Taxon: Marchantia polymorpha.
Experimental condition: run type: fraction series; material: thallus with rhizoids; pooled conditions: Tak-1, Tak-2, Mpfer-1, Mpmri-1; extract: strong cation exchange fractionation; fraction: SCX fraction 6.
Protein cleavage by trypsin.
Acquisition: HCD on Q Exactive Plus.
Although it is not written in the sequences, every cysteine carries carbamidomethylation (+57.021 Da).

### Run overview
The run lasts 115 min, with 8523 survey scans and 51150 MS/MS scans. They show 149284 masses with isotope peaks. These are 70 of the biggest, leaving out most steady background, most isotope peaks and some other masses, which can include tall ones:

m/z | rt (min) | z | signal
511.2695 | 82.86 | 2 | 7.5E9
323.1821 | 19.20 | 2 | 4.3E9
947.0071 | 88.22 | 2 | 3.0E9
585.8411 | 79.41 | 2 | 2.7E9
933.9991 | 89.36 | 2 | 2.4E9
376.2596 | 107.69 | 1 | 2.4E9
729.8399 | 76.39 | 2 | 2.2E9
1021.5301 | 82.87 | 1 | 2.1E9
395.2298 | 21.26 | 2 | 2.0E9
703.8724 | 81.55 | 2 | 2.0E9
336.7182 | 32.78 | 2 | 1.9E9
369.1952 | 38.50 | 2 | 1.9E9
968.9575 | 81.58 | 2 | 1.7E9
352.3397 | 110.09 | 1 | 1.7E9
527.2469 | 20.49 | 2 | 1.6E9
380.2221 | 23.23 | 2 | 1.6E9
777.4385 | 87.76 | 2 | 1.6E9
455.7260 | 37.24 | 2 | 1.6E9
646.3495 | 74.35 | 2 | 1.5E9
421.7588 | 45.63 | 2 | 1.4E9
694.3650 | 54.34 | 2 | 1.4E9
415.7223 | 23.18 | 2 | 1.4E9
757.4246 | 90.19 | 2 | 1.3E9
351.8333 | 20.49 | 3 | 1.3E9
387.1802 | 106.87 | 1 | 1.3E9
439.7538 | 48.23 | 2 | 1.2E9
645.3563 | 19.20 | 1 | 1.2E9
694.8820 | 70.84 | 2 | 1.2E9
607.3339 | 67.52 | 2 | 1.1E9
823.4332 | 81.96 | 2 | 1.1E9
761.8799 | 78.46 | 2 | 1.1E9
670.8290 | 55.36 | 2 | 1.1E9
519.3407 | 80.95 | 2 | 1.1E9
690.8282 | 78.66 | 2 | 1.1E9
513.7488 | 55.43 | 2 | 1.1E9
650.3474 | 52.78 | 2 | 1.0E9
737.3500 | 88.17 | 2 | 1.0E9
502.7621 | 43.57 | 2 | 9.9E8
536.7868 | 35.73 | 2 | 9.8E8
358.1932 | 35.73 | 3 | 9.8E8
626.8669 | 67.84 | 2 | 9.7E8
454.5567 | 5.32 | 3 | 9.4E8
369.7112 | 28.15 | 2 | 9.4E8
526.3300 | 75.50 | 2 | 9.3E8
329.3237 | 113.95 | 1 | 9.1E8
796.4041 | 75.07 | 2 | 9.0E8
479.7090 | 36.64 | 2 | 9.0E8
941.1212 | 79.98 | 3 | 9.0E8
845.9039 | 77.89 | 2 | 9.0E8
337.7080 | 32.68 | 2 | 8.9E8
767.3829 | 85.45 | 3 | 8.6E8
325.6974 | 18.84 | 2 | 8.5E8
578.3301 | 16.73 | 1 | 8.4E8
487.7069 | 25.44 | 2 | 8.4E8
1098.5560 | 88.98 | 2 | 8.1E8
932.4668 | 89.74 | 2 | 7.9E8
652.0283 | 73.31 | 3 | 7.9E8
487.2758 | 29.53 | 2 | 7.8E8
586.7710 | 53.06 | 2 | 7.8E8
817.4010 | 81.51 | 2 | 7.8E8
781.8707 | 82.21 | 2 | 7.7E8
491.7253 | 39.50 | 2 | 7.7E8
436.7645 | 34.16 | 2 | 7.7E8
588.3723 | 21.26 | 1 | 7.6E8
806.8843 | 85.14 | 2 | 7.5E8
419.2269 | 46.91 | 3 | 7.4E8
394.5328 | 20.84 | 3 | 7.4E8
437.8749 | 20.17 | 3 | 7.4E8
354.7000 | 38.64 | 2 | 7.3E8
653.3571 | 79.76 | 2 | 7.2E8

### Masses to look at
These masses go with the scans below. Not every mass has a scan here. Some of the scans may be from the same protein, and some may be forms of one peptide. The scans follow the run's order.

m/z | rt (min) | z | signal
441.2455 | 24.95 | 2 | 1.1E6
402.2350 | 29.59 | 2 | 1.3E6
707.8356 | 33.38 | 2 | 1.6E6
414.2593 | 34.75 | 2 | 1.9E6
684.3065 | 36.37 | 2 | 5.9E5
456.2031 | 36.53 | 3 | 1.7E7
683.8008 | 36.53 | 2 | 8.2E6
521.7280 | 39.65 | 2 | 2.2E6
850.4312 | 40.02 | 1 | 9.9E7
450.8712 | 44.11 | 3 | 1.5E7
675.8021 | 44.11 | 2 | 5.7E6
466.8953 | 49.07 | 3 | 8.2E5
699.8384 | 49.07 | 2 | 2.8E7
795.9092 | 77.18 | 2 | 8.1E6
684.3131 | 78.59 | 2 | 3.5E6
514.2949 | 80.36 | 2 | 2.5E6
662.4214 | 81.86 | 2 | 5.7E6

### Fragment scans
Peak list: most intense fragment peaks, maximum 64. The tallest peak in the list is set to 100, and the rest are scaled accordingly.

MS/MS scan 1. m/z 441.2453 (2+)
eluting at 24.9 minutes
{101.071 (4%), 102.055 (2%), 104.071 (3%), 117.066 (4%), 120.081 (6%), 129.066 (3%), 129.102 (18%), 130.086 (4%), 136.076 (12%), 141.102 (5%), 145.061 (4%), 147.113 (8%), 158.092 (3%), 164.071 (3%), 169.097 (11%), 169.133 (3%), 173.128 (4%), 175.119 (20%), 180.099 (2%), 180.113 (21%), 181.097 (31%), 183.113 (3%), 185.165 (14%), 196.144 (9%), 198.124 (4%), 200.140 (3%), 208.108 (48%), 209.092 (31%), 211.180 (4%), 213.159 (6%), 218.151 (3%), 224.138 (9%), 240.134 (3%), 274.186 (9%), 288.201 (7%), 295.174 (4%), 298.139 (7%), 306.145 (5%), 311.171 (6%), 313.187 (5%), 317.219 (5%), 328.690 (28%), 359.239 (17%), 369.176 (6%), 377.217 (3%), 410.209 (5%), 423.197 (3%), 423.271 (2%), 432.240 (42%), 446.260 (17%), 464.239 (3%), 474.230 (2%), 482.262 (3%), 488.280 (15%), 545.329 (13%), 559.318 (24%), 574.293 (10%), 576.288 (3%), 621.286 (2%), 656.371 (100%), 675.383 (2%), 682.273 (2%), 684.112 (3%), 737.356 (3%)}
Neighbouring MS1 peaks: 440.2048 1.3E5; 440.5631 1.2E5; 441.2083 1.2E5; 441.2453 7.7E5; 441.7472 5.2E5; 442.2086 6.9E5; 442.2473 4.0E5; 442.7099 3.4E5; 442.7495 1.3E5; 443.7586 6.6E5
Putative peptide: QPPAEALR [99%]
Peak labels:
* 656.371 = y6+
* 208.108 = b2-H2O+
* 432.240 = precursor-H2O++
* 209.092 = b2-NH3+
* 328.690 = y6++
* 559.318 = y5+
* 175.119 = y1+
* 359.239 = y3+
* 488.280 = y4+
* 169.097 = internal PA
* 288.201 = y2+
* 298.139 = internal PAE
* 369.176 = internal PAEA
* 141.102 = internal PA-CO
* 306.145 = b3-NH3+
* 101.071 = a1+
* 198.124 = a2+
* 295.174 = a3+
* 158.092 = y1-NH3+
* 482.262 = internal PAEAL
* 377.217 = y7++
* 102.055 = imm(E)

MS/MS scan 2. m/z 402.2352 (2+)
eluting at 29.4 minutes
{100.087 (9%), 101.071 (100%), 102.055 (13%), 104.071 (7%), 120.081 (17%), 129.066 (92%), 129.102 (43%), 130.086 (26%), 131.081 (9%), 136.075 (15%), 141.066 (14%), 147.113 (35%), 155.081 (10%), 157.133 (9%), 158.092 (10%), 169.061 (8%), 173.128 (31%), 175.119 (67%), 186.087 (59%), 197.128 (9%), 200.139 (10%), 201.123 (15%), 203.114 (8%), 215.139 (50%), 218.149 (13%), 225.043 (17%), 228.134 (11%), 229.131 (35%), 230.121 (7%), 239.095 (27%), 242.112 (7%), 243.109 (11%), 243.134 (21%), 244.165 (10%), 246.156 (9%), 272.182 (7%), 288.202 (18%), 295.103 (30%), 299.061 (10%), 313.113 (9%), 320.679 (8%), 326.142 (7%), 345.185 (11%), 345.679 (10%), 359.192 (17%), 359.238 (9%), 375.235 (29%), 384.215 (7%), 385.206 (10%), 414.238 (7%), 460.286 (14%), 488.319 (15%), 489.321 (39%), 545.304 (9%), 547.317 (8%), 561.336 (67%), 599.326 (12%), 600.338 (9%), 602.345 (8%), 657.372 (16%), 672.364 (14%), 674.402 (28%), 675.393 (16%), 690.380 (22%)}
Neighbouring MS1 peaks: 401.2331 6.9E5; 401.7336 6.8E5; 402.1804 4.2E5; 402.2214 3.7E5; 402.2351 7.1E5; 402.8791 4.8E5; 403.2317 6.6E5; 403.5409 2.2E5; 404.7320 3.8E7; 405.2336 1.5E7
Putative peptide: LETTLAR [95%]
Peak labels:
* 561.336 = y5+
* 175.119 = y1+
* 215.139 = a2+
* 229.131 = y2-NH3+
* 690.380 = y6+
* 243.134 = b2+
* 672.364 = y6-H2O+
* 460.286 = y4+
* 102.055 = imm(E)
* 158.092 = y1-NH3+
* 359.238 = y3+
* 246.156 = y2+

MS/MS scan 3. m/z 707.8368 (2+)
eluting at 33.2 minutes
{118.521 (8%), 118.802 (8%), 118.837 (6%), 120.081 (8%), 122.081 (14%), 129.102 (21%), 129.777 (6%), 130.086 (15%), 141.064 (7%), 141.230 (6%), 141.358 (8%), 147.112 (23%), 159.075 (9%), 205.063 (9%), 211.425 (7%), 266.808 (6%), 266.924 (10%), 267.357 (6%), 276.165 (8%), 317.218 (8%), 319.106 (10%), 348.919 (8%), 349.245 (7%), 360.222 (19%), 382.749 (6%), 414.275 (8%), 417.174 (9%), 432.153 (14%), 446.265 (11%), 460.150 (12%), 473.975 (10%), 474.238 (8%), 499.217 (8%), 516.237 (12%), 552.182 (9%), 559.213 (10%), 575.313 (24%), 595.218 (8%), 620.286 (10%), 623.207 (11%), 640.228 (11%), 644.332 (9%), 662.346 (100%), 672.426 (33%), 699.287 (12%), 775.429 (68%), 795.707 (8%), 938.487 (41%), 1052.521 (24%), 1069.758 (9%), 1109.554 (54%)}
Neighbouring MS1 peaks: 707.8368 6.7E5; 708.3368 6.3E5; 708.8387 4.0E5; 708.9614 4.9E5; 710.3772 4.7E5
Putative peptide: ASM(+15.99)GNYISSQNVK [99%]
Peak labels:
* 662.346 = y6+
* 775.429 = y7+
* 1109.554 = y10+
* 938.487 = y8+
* 575.313 = y5+
* 1052.521 = y9+
* 147.112 = y1+
* 129.102 = y1-H2O+
* 360.222 = y3+
* 130.086 = y1-NH3+
* 460.150 = b5-NH3+
* 623.207 = b6-NH3+
* 640.228 = b6+
* 620.286 = y11-NH3++
* 319.106 = internal M(+15.99)GN
* 205.063 = internal M(+15.99)G
* 644.332 = y6-H2O+
* 159.075 = b2+
* 141.064 = b2-H2O+

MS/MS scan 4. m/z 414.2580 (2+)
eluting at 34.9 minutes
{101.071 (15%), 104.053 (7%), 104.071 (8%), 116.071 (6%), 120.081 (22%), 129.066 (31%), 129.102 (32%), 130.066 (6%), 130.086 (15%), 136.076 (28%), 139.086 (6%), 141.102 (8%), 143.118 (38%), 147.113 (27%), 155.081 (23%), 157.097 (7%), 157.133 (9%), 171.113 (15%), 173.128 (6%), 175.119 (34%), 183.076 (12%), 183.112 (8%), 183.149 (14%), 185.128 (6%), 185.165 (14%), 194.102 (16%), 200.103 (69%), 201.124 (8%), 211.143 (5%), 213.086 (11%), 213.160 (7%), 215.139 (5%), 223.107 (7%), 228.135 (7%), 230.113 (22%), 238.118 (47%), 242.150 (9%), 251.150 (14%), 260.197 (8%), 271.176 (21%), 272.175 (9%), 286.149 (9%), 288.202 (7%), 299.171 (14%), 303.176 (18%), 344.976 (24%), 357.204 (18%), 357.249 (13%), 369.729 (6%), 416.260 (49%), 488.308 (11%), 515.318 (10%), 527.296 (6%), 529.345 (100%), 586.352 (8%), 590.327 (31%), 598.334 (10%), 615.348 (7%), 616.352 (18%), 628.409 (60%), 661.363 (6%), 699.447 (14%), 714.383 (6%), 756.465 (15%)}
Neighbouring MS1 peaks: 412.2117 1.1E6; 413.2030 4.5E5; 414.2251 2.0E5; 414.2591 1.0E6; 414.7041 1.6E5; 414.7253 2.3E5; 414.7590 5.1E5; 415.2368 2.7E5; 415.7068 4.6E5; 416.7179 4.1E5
Putative peptide: AGAVILQR [99%]
Peak labels:
* 529.345 = y4+
* 200.103 = b3+
* 628.409 = y5+
* 416.260 = y3+
* 175.119 = y1+
* 129.066 = b2+
* 271.176 = a4+
* 303.176 = y2+
* 756.465 = y7+
* 101.071 = a2+
* 699.447 = y6+
* 299.171 = b4+
* 286.149 = y2-NH3+
* 228.135 = internal GAV

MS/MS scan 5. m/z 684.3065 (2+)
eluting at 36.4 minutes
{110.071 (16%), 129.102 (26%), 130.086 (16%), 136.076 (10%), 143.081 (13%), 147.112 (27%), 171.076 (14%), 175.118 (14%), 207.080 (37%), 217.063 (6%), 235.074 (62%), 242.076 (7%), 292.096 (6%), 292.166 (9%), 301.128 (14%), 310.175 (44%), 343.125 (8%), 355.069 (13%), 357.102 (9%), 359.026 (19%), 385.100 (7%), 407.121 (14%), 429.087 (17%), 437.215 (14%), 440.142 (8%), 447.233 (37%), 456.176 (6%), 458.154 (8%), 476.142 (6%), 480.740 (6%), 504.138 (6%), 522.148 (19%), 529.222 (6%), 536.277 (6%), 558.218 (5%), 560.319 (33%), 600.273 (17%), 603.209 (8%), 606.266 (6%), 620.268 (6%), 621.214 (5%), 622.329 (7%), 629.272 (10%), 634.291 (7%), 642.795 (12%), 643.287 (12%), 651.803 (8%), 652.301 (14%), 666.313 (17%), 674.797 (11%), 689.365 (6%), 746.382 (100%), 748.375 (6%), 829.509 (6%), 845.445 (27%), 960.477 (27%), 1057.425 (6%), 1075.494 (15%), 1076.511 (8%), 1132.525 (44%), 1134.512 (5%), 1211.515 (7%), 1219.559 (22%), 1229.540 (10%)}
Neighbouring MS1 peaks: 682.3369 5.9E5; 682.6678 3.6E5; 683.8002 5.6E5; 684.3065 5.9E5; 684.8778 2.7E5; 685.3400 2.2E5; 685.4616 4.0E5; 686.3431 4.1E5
Putative peptide: M(+15.99)SGDDVGELHYK picked at isotope +1 [90%]
Peak labels:
* 746.382 = y6+
* 235.074 = b2+
* 310.175 = y2+
* 1132.525 = y10+
* 207.080 = a2+
* 447.233 = y3+
* 560.319 = y4+
* 845.445 = y7+
* 147.112 = y1+
* 960.477 = y8+
* 129.102 = y1-H2O+
* 1219.559 = y11+
* 522.148 = b5+
* 130.086 = y1-NH3+
* 110.071 = imm(H)
* 1075.494 = y9+
* 407.121 = b4+
* 652.301 = precursor-CH4SO++ isotope
* 301.128 = internal HY
* 171.076 = b2-CH4SO+
* 437.215 = internal GELH
* 674.797 = precursor-H2O++
* 136.076 = imm(Y)
* 292.166 = y2-H2O+
* 603.209 = b6-H2O+
* 343.125 = b4-CH4SO+
* 651.803 = precursor-CH4SO++
* 458.154 = b5-CH4SO+
* 1057.425 = b10+
* 480.740 = y8++
* 292.096 = b3+
* 217.063 = b2-H2O+
* 504.138 = b5-H2O+
* 689.365 = y5+
* 621.214 = b6+

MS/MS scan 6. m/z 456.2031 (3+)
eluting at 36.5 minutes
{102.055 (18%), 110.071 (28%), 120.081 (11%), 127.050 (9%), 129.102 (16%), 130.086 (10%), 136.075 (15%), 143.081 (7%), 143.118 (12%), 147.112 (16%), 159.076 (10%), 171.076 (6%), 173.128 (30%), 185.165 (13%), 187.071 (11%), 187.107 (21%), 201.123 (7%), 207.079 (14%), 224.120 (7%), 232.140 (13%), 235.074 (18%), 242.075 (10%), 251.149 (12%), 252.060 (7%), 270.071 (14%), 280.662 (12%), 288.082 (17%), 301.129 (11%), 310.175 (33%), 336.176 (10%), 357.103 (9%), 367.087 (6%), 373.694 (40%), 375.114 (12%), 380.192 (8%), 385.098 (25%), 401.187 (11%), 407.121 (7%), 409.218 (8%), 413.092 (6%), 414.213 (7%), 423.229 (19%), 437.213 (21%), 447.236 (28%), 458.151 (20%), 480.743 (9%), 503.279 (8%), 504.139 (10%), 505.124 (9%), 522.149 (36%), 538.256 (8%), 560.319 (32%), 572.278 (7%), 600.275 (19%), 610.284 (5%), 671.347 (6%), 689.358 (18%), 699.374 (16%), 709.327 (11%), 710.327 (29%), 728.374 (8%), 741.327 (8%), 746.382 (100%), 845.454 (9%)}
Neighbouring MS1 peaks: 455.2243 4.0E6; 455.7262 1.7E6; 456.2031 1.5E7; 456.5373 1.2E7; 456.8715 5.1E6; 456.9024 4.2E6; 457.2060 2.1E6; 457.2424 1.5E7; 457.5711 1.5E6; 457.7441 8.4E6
Putative peptide: M(+15.99)SGDDVGELHYK [99%]
Peak labels:
* 746.382 = y6+
* 373.694 = y6++
* 522.149 = b5+
* 310.175 = y2+
* 560.319 = y4+
* 110.071 = imm(H)
* 447.236 = y3+
* 437.213 = internal GELH
* 458.151 = b5-CH4SO+
* 423.229 = y7++
* 102.055 = imm(E)
* 689.358 = y5+
* 235.074 = b2+
* 288.082 = internal GDD
* 147.112 = y1+
* 129.102 = y1-H2O+
* 136.075 = imm(Y)
* 207.079 = a2+
* 280.662 = y4++
* 375.114 = internal SGDD
* 251.149 = internal LH
* 301.129 = internal HY
* 187.071 = internal GE
* 504.139 = b5-H2O+
* 130.086 = y1-NH3+
* 336.176 = y5-H2O++
* 159.076 = internal GE-CO
* 480.743 = y8++
* 845.454 = y7+
* 380.192 = internal ELH
* 728.374 = y6-H2O+
* 538.256 = y9++
* 407.121 = b4+
* 414.213 = internal LHY
* 224.120 = y3++
* 671.347 = y5-H2O+
* 171.076 = b2-CH4SO+
* 610.284 = y11++

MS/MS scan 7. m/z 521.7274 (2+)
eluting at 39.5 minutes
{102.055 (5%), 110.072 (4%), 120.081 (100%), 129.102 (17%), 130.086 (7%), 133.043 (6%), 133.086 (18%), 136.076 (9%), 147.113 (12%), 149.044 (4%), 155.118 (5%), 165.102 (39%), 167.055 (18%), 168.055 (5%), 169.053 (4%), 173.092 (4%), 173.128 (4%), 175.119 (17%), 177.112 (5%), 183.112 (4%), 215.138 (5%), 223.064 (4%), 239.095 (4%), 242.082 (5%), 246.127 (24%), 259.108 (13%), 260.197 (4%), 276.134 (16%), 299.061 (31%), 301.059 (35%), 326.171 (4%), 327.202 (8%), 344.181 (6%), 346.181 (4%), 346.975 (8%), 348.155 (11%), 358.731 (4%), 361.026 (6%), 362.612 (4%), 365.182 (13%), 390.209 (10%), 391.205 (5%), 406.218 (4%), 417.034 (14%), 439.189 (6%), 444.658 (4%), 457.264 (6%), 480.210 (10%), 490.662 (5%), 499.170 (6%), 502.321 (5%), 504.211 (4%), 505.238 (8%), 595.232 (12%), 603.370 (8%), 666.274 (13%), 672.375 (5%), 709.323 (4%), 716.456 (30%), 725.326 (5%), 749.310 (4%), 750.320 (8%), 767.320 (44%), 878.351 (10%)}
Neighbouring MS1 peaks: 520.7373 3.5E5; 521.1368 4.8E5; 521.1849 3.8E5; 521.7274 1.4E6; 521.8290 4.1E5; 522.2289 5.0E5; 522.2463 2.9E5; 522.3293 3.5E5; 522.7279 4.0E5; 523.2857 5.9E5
Putative peptide: no confident match

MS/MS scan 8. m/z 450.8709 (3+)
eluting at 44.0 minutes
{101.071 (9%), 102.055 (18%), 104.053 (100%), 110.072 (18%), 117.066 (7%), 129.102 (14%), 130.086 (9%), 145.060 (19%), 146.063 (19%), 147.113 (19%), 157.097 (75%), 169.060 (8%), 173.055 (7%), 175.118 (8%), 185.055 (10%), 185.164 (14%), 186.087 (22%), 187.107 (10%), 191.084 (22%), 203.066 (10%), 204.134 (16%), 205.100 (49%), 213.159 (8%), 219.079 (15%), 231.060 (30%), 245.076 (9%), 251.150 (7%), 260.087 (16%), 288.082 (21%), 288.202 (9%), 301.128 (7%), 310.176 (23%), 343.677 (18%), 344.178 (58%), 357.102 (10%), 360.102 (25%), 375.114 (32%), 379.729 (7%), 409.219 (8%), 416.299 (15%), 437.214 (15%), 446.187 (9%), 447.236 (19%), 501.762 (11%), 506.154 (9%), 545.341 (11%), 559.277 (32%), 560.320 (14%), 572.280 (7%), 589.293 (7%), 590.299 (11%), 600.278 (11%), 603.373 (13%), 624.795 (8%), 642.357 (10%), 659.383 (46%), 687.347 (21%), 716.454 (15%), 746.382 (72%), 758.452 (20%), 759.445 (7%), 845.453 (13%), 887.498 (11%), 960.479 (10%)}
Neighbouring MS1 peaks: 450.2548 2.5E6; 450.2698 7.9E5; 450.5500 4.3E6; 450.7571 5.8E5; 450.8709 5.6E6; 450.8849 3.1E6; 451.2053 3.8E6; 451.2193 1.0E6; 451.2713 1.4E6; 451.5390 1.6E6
Compared with scan 6, this peptide measures about 16.00 Da lighter. The peaks in common include that scan's y1+, y2+, y3+, y4+, y6+ and y7+. Shifted by that mass: scan 6's b2+ to 219.079, b5+ to 506.154.
Putative peptide: MSGDDVGELHYK [99%]
Peak labels:
* 104.053 = imm(M)
* 746.382 = y6+
* 375.114 = internal SGDD
* 310.176 = y2+
* 191.084 = a2+
* 288.082 = internal GDD
* 147.113 = y1+
* 447.236 = y3+
* 102.055 = imm(E)
* 110.072 = imm(H)
* 260.087 = internal SGD
* 219.079 = b2+
* 437.214 = internal GELH
* 129.102 = y1-H2O+
* 560.320 = y4+
* 845.453 = y7+
* 960.479 = y8+
* 506.154 = b5+
* 130.086 = y1-NH3+
Likely interfering peptide: TMDDEVNELRK [z=3] - y3+ 416.299, y4+ 545.341, y5+ 659.383, y6+ 758.452, y7+ 887.498

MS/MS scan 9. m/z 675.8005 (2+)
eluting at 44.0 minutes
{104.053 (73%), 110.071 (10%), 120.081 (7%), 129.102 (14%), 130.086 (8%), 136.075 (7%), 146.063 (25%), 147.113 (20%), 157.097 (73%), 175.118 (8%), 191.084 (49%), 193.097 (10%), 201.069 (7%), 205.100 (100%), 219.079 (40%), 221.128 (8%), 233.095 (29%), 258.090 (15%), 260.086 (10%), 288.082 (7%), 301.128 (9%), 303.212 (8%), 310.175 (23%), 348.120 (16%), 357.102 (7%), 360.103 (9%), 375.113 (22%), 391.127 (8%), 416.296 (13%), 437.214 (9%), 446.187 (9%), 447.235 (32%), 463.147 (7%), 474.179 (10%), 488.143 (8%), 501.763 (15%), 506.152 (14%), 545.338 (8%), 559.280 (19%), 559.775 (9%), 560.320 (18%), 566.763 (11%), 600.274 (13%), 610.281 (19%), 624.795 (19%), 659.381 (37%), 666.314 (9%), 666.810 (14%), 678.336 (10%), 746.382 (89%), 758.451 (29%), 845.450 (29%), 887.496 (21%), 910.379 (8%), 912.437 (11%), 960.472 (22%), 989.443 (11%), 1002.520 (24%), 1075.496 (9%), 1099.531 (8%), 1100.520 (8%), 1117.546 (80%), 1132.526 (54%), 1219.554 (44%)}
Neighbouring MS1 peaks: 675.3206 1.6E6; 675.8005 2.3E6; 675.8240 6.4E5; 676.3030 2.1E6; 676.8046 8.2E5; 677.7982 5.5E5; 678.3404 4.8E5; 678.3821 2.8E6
Same neutral mass as scan 8, at another charge and at about the same time. Recurring here: scan 8's b5+, y1+, y2+, y3+, y4+, y6+, y7+ and y8+.
Putative peptide: MSGDDVGELHYK [99%]
Peak labels:
* 746.382 = y6+
* 104.053 = imm(M)
* 157.097 = internal VG
* 1132.526 = y10+
* 191.084 = a2+
* 1219.554 = y11+
* 219.079 = b2+
* 447.235 = y3+
* 845.450 = y7+
* 310.175 = y2+
* 960.472 = y8+
* 375.113 = internal SGDD
* 147.113 = y1+
* 610.281 = y11++
* 560.320 = y4+
* 258.090 = b3-H2O+
* 506.152 = b5+
* 129.102 = y1-H2O+
* 566.763 = y10++
* 110.071 = imm(H)
* 260.086 = internal SGD
* 1075.496 = y9+
* 301.128 = internal HY
* 437.214 = internal GELH
* 391.127 = b4+
* 488.143 = b5-H2O+
* 130.086 = y1-NH3+
* 136.075 = imm(Y)
* 201.069 = b2-H2O+
* 288.082 = internal GDD
Likely interfering peptide: TMDDEVNELRK [z=2] - b2+ 233.095, y2+ 303.212, b3+ 348.120, y3+ 416.296, b4+ 463.147, y4+ 545.338, y5+ 659.381, y6+ 758.451, y7+ 887.496, y8+ 1002.520, y9+ 1117.546

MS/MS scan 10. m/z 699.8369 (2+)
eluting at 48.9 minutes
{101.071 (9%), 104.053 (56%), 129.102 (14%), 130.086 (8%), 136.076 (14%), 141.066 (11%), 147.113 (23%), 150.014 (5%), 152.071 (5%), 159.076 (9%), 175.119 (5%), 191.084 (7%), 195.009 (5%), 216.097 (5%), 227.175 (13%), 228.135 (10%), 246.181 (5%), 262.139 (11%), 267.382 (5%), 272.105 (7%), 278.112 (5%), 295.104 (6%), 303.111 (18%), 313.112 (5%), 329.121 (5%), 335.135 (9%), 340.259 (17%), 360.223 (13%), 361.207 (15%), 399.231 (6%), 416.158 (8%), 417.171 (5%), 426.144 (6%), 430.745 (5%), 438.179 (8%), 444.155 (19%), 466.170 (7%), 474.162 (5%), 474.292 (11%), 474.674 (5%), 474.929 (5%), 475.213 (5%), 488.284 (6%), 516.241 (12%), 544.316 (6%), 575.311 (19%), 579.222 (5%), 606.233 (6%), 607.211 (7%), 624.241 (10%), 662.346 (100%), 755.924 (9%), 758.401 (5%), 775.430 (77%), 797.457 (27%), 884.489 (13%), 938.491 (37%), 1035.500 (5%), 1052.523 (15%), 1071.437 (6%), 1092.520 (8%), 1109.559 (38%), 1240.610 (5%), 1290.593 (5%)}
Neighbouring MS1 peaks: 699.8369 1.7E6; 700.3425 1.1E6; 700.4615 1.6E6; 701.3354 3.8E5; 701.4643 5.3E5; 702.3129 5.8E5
Against scan 3, the neutral mass is about 16.00 Da lighter. Recurring here: that scan's b2+, y1+, y3+, y5+, y6+, y7+, y8+ and y10+. Shifted by that mass: that scan's b6+ to 624.241.
Putative peptide: ASMGNYISSQNVK [99%]
Peak labels:
* 662.346 = y6+
* 775.430 = y7+
* 104.053 = imm(M)
* 1109.559 = y10+
* 938.491 = y8+
* 147.113 = y1+
* 444.155 = b5-NH3+
* 575.311 = y5+
* 303.111 = internal MGN
* 136.076 = imm(Y)
* 129.102 = y1-H2O+
* 360.223 = y3+
* 141.066 = b2-H2O+
* 624.241 = b6+
* 159.076 = b2+
* 335.135 = internal GNY
* 101.071 = imm(Q)
* 130.086 = y1-NH3+
* 1092.520 = y10-NH3+
* 607.211 = b6-NH3+
* 272.105 = b3-H2O+
* 488.284 = y4+
* 606.233 = b6-H2O+
* 758.401 = y7-NH3+
* 216.097 = internal SQ
* 278.112 = internal NY
* 246.181 = y2+
* 1035.500 = y9-NH3+
* 1240.610 = y11+
* 417.171 = internal SSQN

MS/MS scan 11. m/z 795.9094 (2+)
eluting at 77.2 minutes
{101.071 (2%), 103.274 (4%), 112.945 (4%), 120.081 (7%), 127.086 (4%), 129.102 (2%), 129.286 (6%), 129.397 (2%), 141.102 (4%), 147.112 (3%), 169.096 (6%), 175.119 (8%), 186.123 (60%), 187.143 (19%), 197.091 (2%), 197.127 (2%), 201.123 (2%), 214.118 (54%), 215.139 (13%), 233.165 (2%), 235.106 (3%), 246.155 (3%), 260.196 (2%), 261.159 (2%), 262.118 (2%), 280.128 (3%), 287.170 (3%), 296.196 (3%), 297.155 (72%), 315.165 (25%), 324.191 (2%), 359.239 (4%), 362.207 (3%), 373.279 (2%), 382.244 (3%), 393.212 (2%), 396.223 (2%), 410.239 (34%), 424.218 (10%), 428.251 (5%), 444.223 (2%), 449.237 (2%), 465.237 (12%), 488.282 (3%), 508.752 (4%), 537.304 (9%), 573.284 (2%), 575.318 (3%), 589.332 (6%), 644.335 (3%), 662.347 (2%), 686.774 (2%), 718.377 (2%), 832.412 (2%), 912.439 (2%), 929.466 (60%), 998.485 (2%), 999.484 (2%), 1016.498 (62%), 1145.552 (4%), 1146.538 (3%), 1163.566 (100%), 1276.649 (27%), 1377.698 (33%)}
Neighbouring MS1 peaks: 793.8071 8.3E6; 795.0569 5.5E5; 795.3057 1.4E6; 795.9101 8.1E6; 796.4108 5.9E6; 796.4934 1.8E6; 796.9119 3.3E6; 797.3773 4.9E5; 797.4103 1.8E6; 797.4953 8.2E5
Putative peptide: NVTIFSPNETELAR [99%]
Peak labels:
* 1163.566 = y10+
* 297.155 = b3-H2O+
* 1016.498 = y9+
* 929.466 = y8+
* 186.123 = a2+
* 214.118 = b2+
* 410.239 = b4-H2O+
* 1377.698 = y12+
* 1276.649 = y11+
* 315.165 = b3+
* 187.143 = internal TI-CO
* 215.139 = internal TI
* 465.237 = y8++
* 175.119 = y1+
* 120.081 = imm(F)
* 589.332 = y5+
* 428.251 = b4+
* 359.239 = y3+
* 1145.552 = y10-H2O+
* 508.752 = y9++
* 575.318 = b5+
* 287.170 = a3+
* 644.335 = b6-H2O+
* 362.207 = internal TIF
* 1146.538 = y10-NH3+
* 235.106 = internal FS
* 246.155 = y2+
* 488.282 = y4+
* 999.484 = y9-H2O+ isotope
* 197.091 = b2-NH3+
* 233.165 = internal IF-CO
* 662.347 = b6+
* 449.237 = internal TIFS
* 573.284 = y10-H2O++
* 197.127 = internal TI-H2O
* 261.159 = internal IF
* 998.485 = y9-H2O+
* 912.439 = y8-NH3+
* 832.412 = y7+
* 718.377 = y6+
* 201.123 = internal VT

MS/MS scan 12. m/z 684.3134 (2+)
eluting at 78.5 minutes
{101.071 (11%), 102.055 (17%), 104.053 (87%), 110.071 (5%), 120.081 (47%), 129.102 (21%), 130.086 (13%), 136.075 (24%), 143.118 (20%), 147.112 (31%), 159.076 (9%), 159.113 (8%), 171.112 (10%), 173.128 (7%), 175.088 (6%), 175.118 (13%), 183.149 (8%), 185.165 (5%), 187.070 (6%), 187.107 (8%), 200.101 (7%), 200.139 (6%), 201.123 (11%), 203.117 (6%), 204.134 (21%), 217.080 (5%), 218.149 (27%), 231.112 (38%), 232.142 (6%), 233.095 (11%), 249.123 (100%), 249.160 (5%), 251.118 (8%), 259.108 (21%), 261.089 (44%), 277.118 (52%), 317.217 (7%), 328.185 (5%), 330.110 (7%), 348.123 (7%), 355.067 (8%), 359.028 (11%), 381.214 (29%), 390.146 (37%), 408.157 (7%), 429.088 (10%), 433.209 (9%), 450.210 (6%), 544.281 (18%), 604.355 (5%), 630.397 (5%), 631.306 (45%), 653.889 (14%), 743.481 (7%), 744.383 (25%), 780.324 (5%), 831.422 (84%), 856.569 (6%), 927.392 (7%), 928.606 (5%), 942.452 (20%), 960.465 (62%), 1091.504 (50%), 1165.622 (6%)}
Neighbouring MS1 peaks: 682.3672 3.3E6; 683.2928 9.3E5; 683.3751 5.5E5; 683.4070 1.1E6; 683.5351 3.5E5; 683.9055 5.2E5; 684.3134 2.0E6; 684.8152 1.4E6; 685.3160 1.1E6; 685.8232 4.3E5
Putative peptide: EFMESLSYYAK [99%]
Peak labels:
* 249.123 = a2+
* 104.053 = imm(M)
* 831.422 = y7+
* 960.465 = y8+
* 277.118 = b2+
* 1091.504 = y9+
* 120.081 = imm(F)
* 631.306 = y5+
* 261.089 = internal ME
* 390.146 = b3-H2O+
* 147.112 = y1+
* 381.214 = y3+
* 218.149 = y2+
* 136.075 = imm(Y)
* 259.108 = b2-H2O+
* 129.102 = y1-H2O+
* 942.452 = y8-H2O+
* 102.055 = a1+
* 130.086 = y1-NH3+
* 201.123 = y2-NH3+
* 233.095 = internal ME-CO
* 330.110 = internal MES-H2O
* 348.123 = internal MES
* 408.157 = b3+
* 200.139 = y2-H2O+
* 217.080 = internal ES

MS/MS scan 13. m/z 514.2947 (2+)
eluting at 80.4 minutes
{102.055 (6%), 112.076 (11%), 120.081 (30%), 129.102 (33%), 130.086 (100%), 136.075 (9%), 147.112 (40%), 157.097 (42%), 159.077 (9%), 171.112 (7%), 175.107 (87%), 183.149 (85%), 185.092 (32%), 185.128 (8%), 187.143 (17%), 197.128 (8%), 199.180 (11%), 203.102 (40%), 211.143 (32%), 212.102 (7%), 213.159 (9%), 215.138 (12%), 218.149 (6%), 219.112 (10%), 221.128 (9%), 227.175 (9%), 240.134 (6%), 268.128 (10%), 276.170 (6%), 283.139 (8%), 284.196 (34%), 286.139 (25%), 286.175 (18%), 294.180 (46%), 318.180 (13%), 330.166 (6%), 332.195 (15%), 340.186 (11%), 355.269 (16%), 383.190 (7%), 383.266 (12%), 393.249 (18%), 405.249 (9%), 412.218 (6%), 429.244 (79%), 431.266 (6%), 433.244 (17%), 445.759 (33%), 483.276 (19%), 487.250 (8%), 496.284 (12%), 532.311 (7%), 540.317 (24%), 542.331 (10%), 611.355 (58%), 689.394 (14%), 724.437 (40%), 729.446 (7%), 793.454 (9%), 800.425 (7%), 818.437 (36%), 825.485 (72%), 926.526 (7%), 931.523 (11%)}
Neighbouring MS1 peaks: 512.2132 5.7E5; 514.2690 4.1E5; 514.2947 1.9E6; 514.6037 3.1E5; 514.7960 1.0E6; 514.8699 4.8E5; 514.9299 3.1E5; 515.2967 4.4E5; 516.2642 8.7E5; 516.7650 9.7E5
Putative peptide: TTTLAFVFK [99%]
Peak labels:
* 130.086 = y1-NH3+
* 175.107 = a2+
* 825.485 = y7+
* 611.355 = y5+
* 294.180 = y2+
* 147.112 = y1+
* 724.437 = y6+
* 203.102 = b2+
* 129.102 = y1-H2O+
* 185.092 = b2-H2O+
* 120.081 = imm(F)
* 286.139 = b3-H2O+
* 540.317 = y4+
* 393.249 = y3+
* 286.175 = internal TLA
* 433.244 = internal TLAF
* 187.143 = internal TL-CO
* 332.195 = internal LAF
* 318.180 = internal AFV
* 215.138 = internal TL
* 219.112 = internal AF
* 185.128 = internal LA
* 197.128 = internal TL-H2O
* 926.526 = y8+
* 431.266 = internal LAFV
* 276.170 = y2-H2O+

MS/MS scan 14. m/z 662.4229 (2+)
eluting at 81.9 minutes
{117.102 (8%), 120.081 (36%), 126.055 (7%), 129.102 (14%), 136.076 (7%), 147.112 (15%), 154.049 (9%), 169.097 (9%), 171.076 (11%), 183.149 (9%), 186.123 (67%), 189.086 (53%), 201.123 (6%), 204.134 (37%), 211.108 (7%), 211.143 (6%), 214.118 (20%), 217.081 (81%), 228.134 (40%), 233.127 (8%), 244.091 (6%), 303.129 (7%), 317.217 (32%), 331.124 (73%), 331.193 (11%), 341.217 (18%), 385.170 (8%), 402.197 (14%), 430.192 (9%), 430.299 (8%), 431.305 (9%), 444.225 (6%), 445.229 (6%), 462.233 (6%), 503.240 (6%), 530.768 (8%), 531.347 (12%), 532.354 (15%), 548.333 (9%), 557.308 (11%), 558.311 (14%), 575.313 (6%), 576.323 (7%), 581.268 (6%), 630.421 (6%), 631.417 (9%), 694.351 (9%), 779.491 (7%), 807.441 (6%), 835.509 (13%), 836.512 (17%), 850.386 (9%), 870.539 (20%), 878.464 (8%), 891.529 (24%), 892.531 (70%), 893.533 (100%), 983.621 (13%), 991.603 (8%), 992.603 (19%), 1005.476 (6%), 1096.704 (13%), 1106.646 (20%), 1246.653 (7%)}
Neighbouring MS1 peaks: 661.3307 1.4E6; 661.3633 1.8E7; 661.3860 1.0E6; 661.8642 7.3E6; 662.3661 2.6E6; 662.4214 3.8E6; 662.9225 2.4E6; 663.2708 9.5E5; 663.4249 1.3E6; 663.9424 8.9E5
Putative peptide: VQLLGVQQVLVK [90%]
Peak labels:
* 228.134 = b2+
* 870.539 = y8+
* 341.217 = b3+
* 147.112 = y1+
* 129.102 = y1-H2O+
* 983.621 = y9+
* 1096.704 = y10+
* 211.108 = b2-NH3+
Likely interfering peptide: SENVGGFVTILGK [z=2] - y2+ 204.134, b2+ 217.081, y3+ 317.217, b3+ 331.124, b4+ 430.192, y4+ 430.299, y5+ 531.347, y6+ 630.421, y9+ 891.529

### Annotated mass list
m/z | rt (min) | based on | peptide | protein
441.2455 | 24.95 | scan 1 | QPPAEALR | Ribokinase (A0A176VCF2)
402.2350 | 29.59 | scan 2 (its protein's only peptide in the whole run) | LETTLAR | SET domain-containing protein (A0A176VN55) (rests on one peptide)
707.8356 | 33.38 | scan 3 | ASM(+15.99)GNYISSQNVK | Proteasome subunit beta (A0A176W2G2)
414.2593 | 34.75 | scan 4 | AGAVILQR | Ribokinase (A0A176VCF2)
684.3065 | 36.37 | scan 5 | M(+15.99)SGDDVGELHYK picked at isotope +1 | Proteasome subunit beta (A0A176W2G2)
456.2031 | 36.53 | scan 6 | M(+15.99)SGDDVGELHYK | Proteasome subunit beta (A0A176W2G2)
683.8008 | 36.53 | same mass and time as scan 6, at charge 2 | M(+15.99)SGDDVGELHYK | Proteasome subunit beta (A0A176W2G2)
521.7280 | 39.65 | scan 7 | unknown | -
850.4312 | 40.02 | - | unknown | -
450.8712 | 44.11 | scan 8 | MSGDDVGELHYK | Proteasome subunit beta (A0A176W2G2)
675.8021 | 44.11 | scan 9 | MSGDDVGELHYK | Proteasome subunit beta (A0A176W2G2)
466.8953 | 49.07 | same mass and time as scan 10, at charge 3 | ASMGNYISSQNVK | Proteasome subunit beta (A0A176W2G2)
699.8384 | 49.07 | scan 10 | ASMGNYISSQNVK | Proteasome subunit beta (A0A176W2G2)
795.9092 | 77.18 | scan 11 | NVTIFSPNETELAR | Ribokinase (A0A176VCF2)
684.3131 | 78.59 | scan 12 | EFMESLSYYAK | Metal-dependent protein hydrolase (A0AAF6ARW0)
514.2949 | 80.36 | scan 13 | TTTLAFVFK | Proteasome subunit beta (A0A176W2G2)
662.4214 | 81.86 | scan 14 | VQLLGVQQVLVK | Ribokinase (A0A176VCF2)

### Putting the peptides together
- Scans 1, 4, 11 and 14: 4 peptides of Ribokinase (AXG93_2442s1030, A0A176VCF2). These scans cover residues 145-152, 191-204, 223-234 and 282-289 of its 384 residues.
- Scans 3, 5, 6, 8, 9, 10 and 13: 3 peptides of Proteasome subunit beta (AXG93_4542s1530, A0A176W2G2). These scans cover residues 60-68, 79-91 and 246-257 of its 279 residues.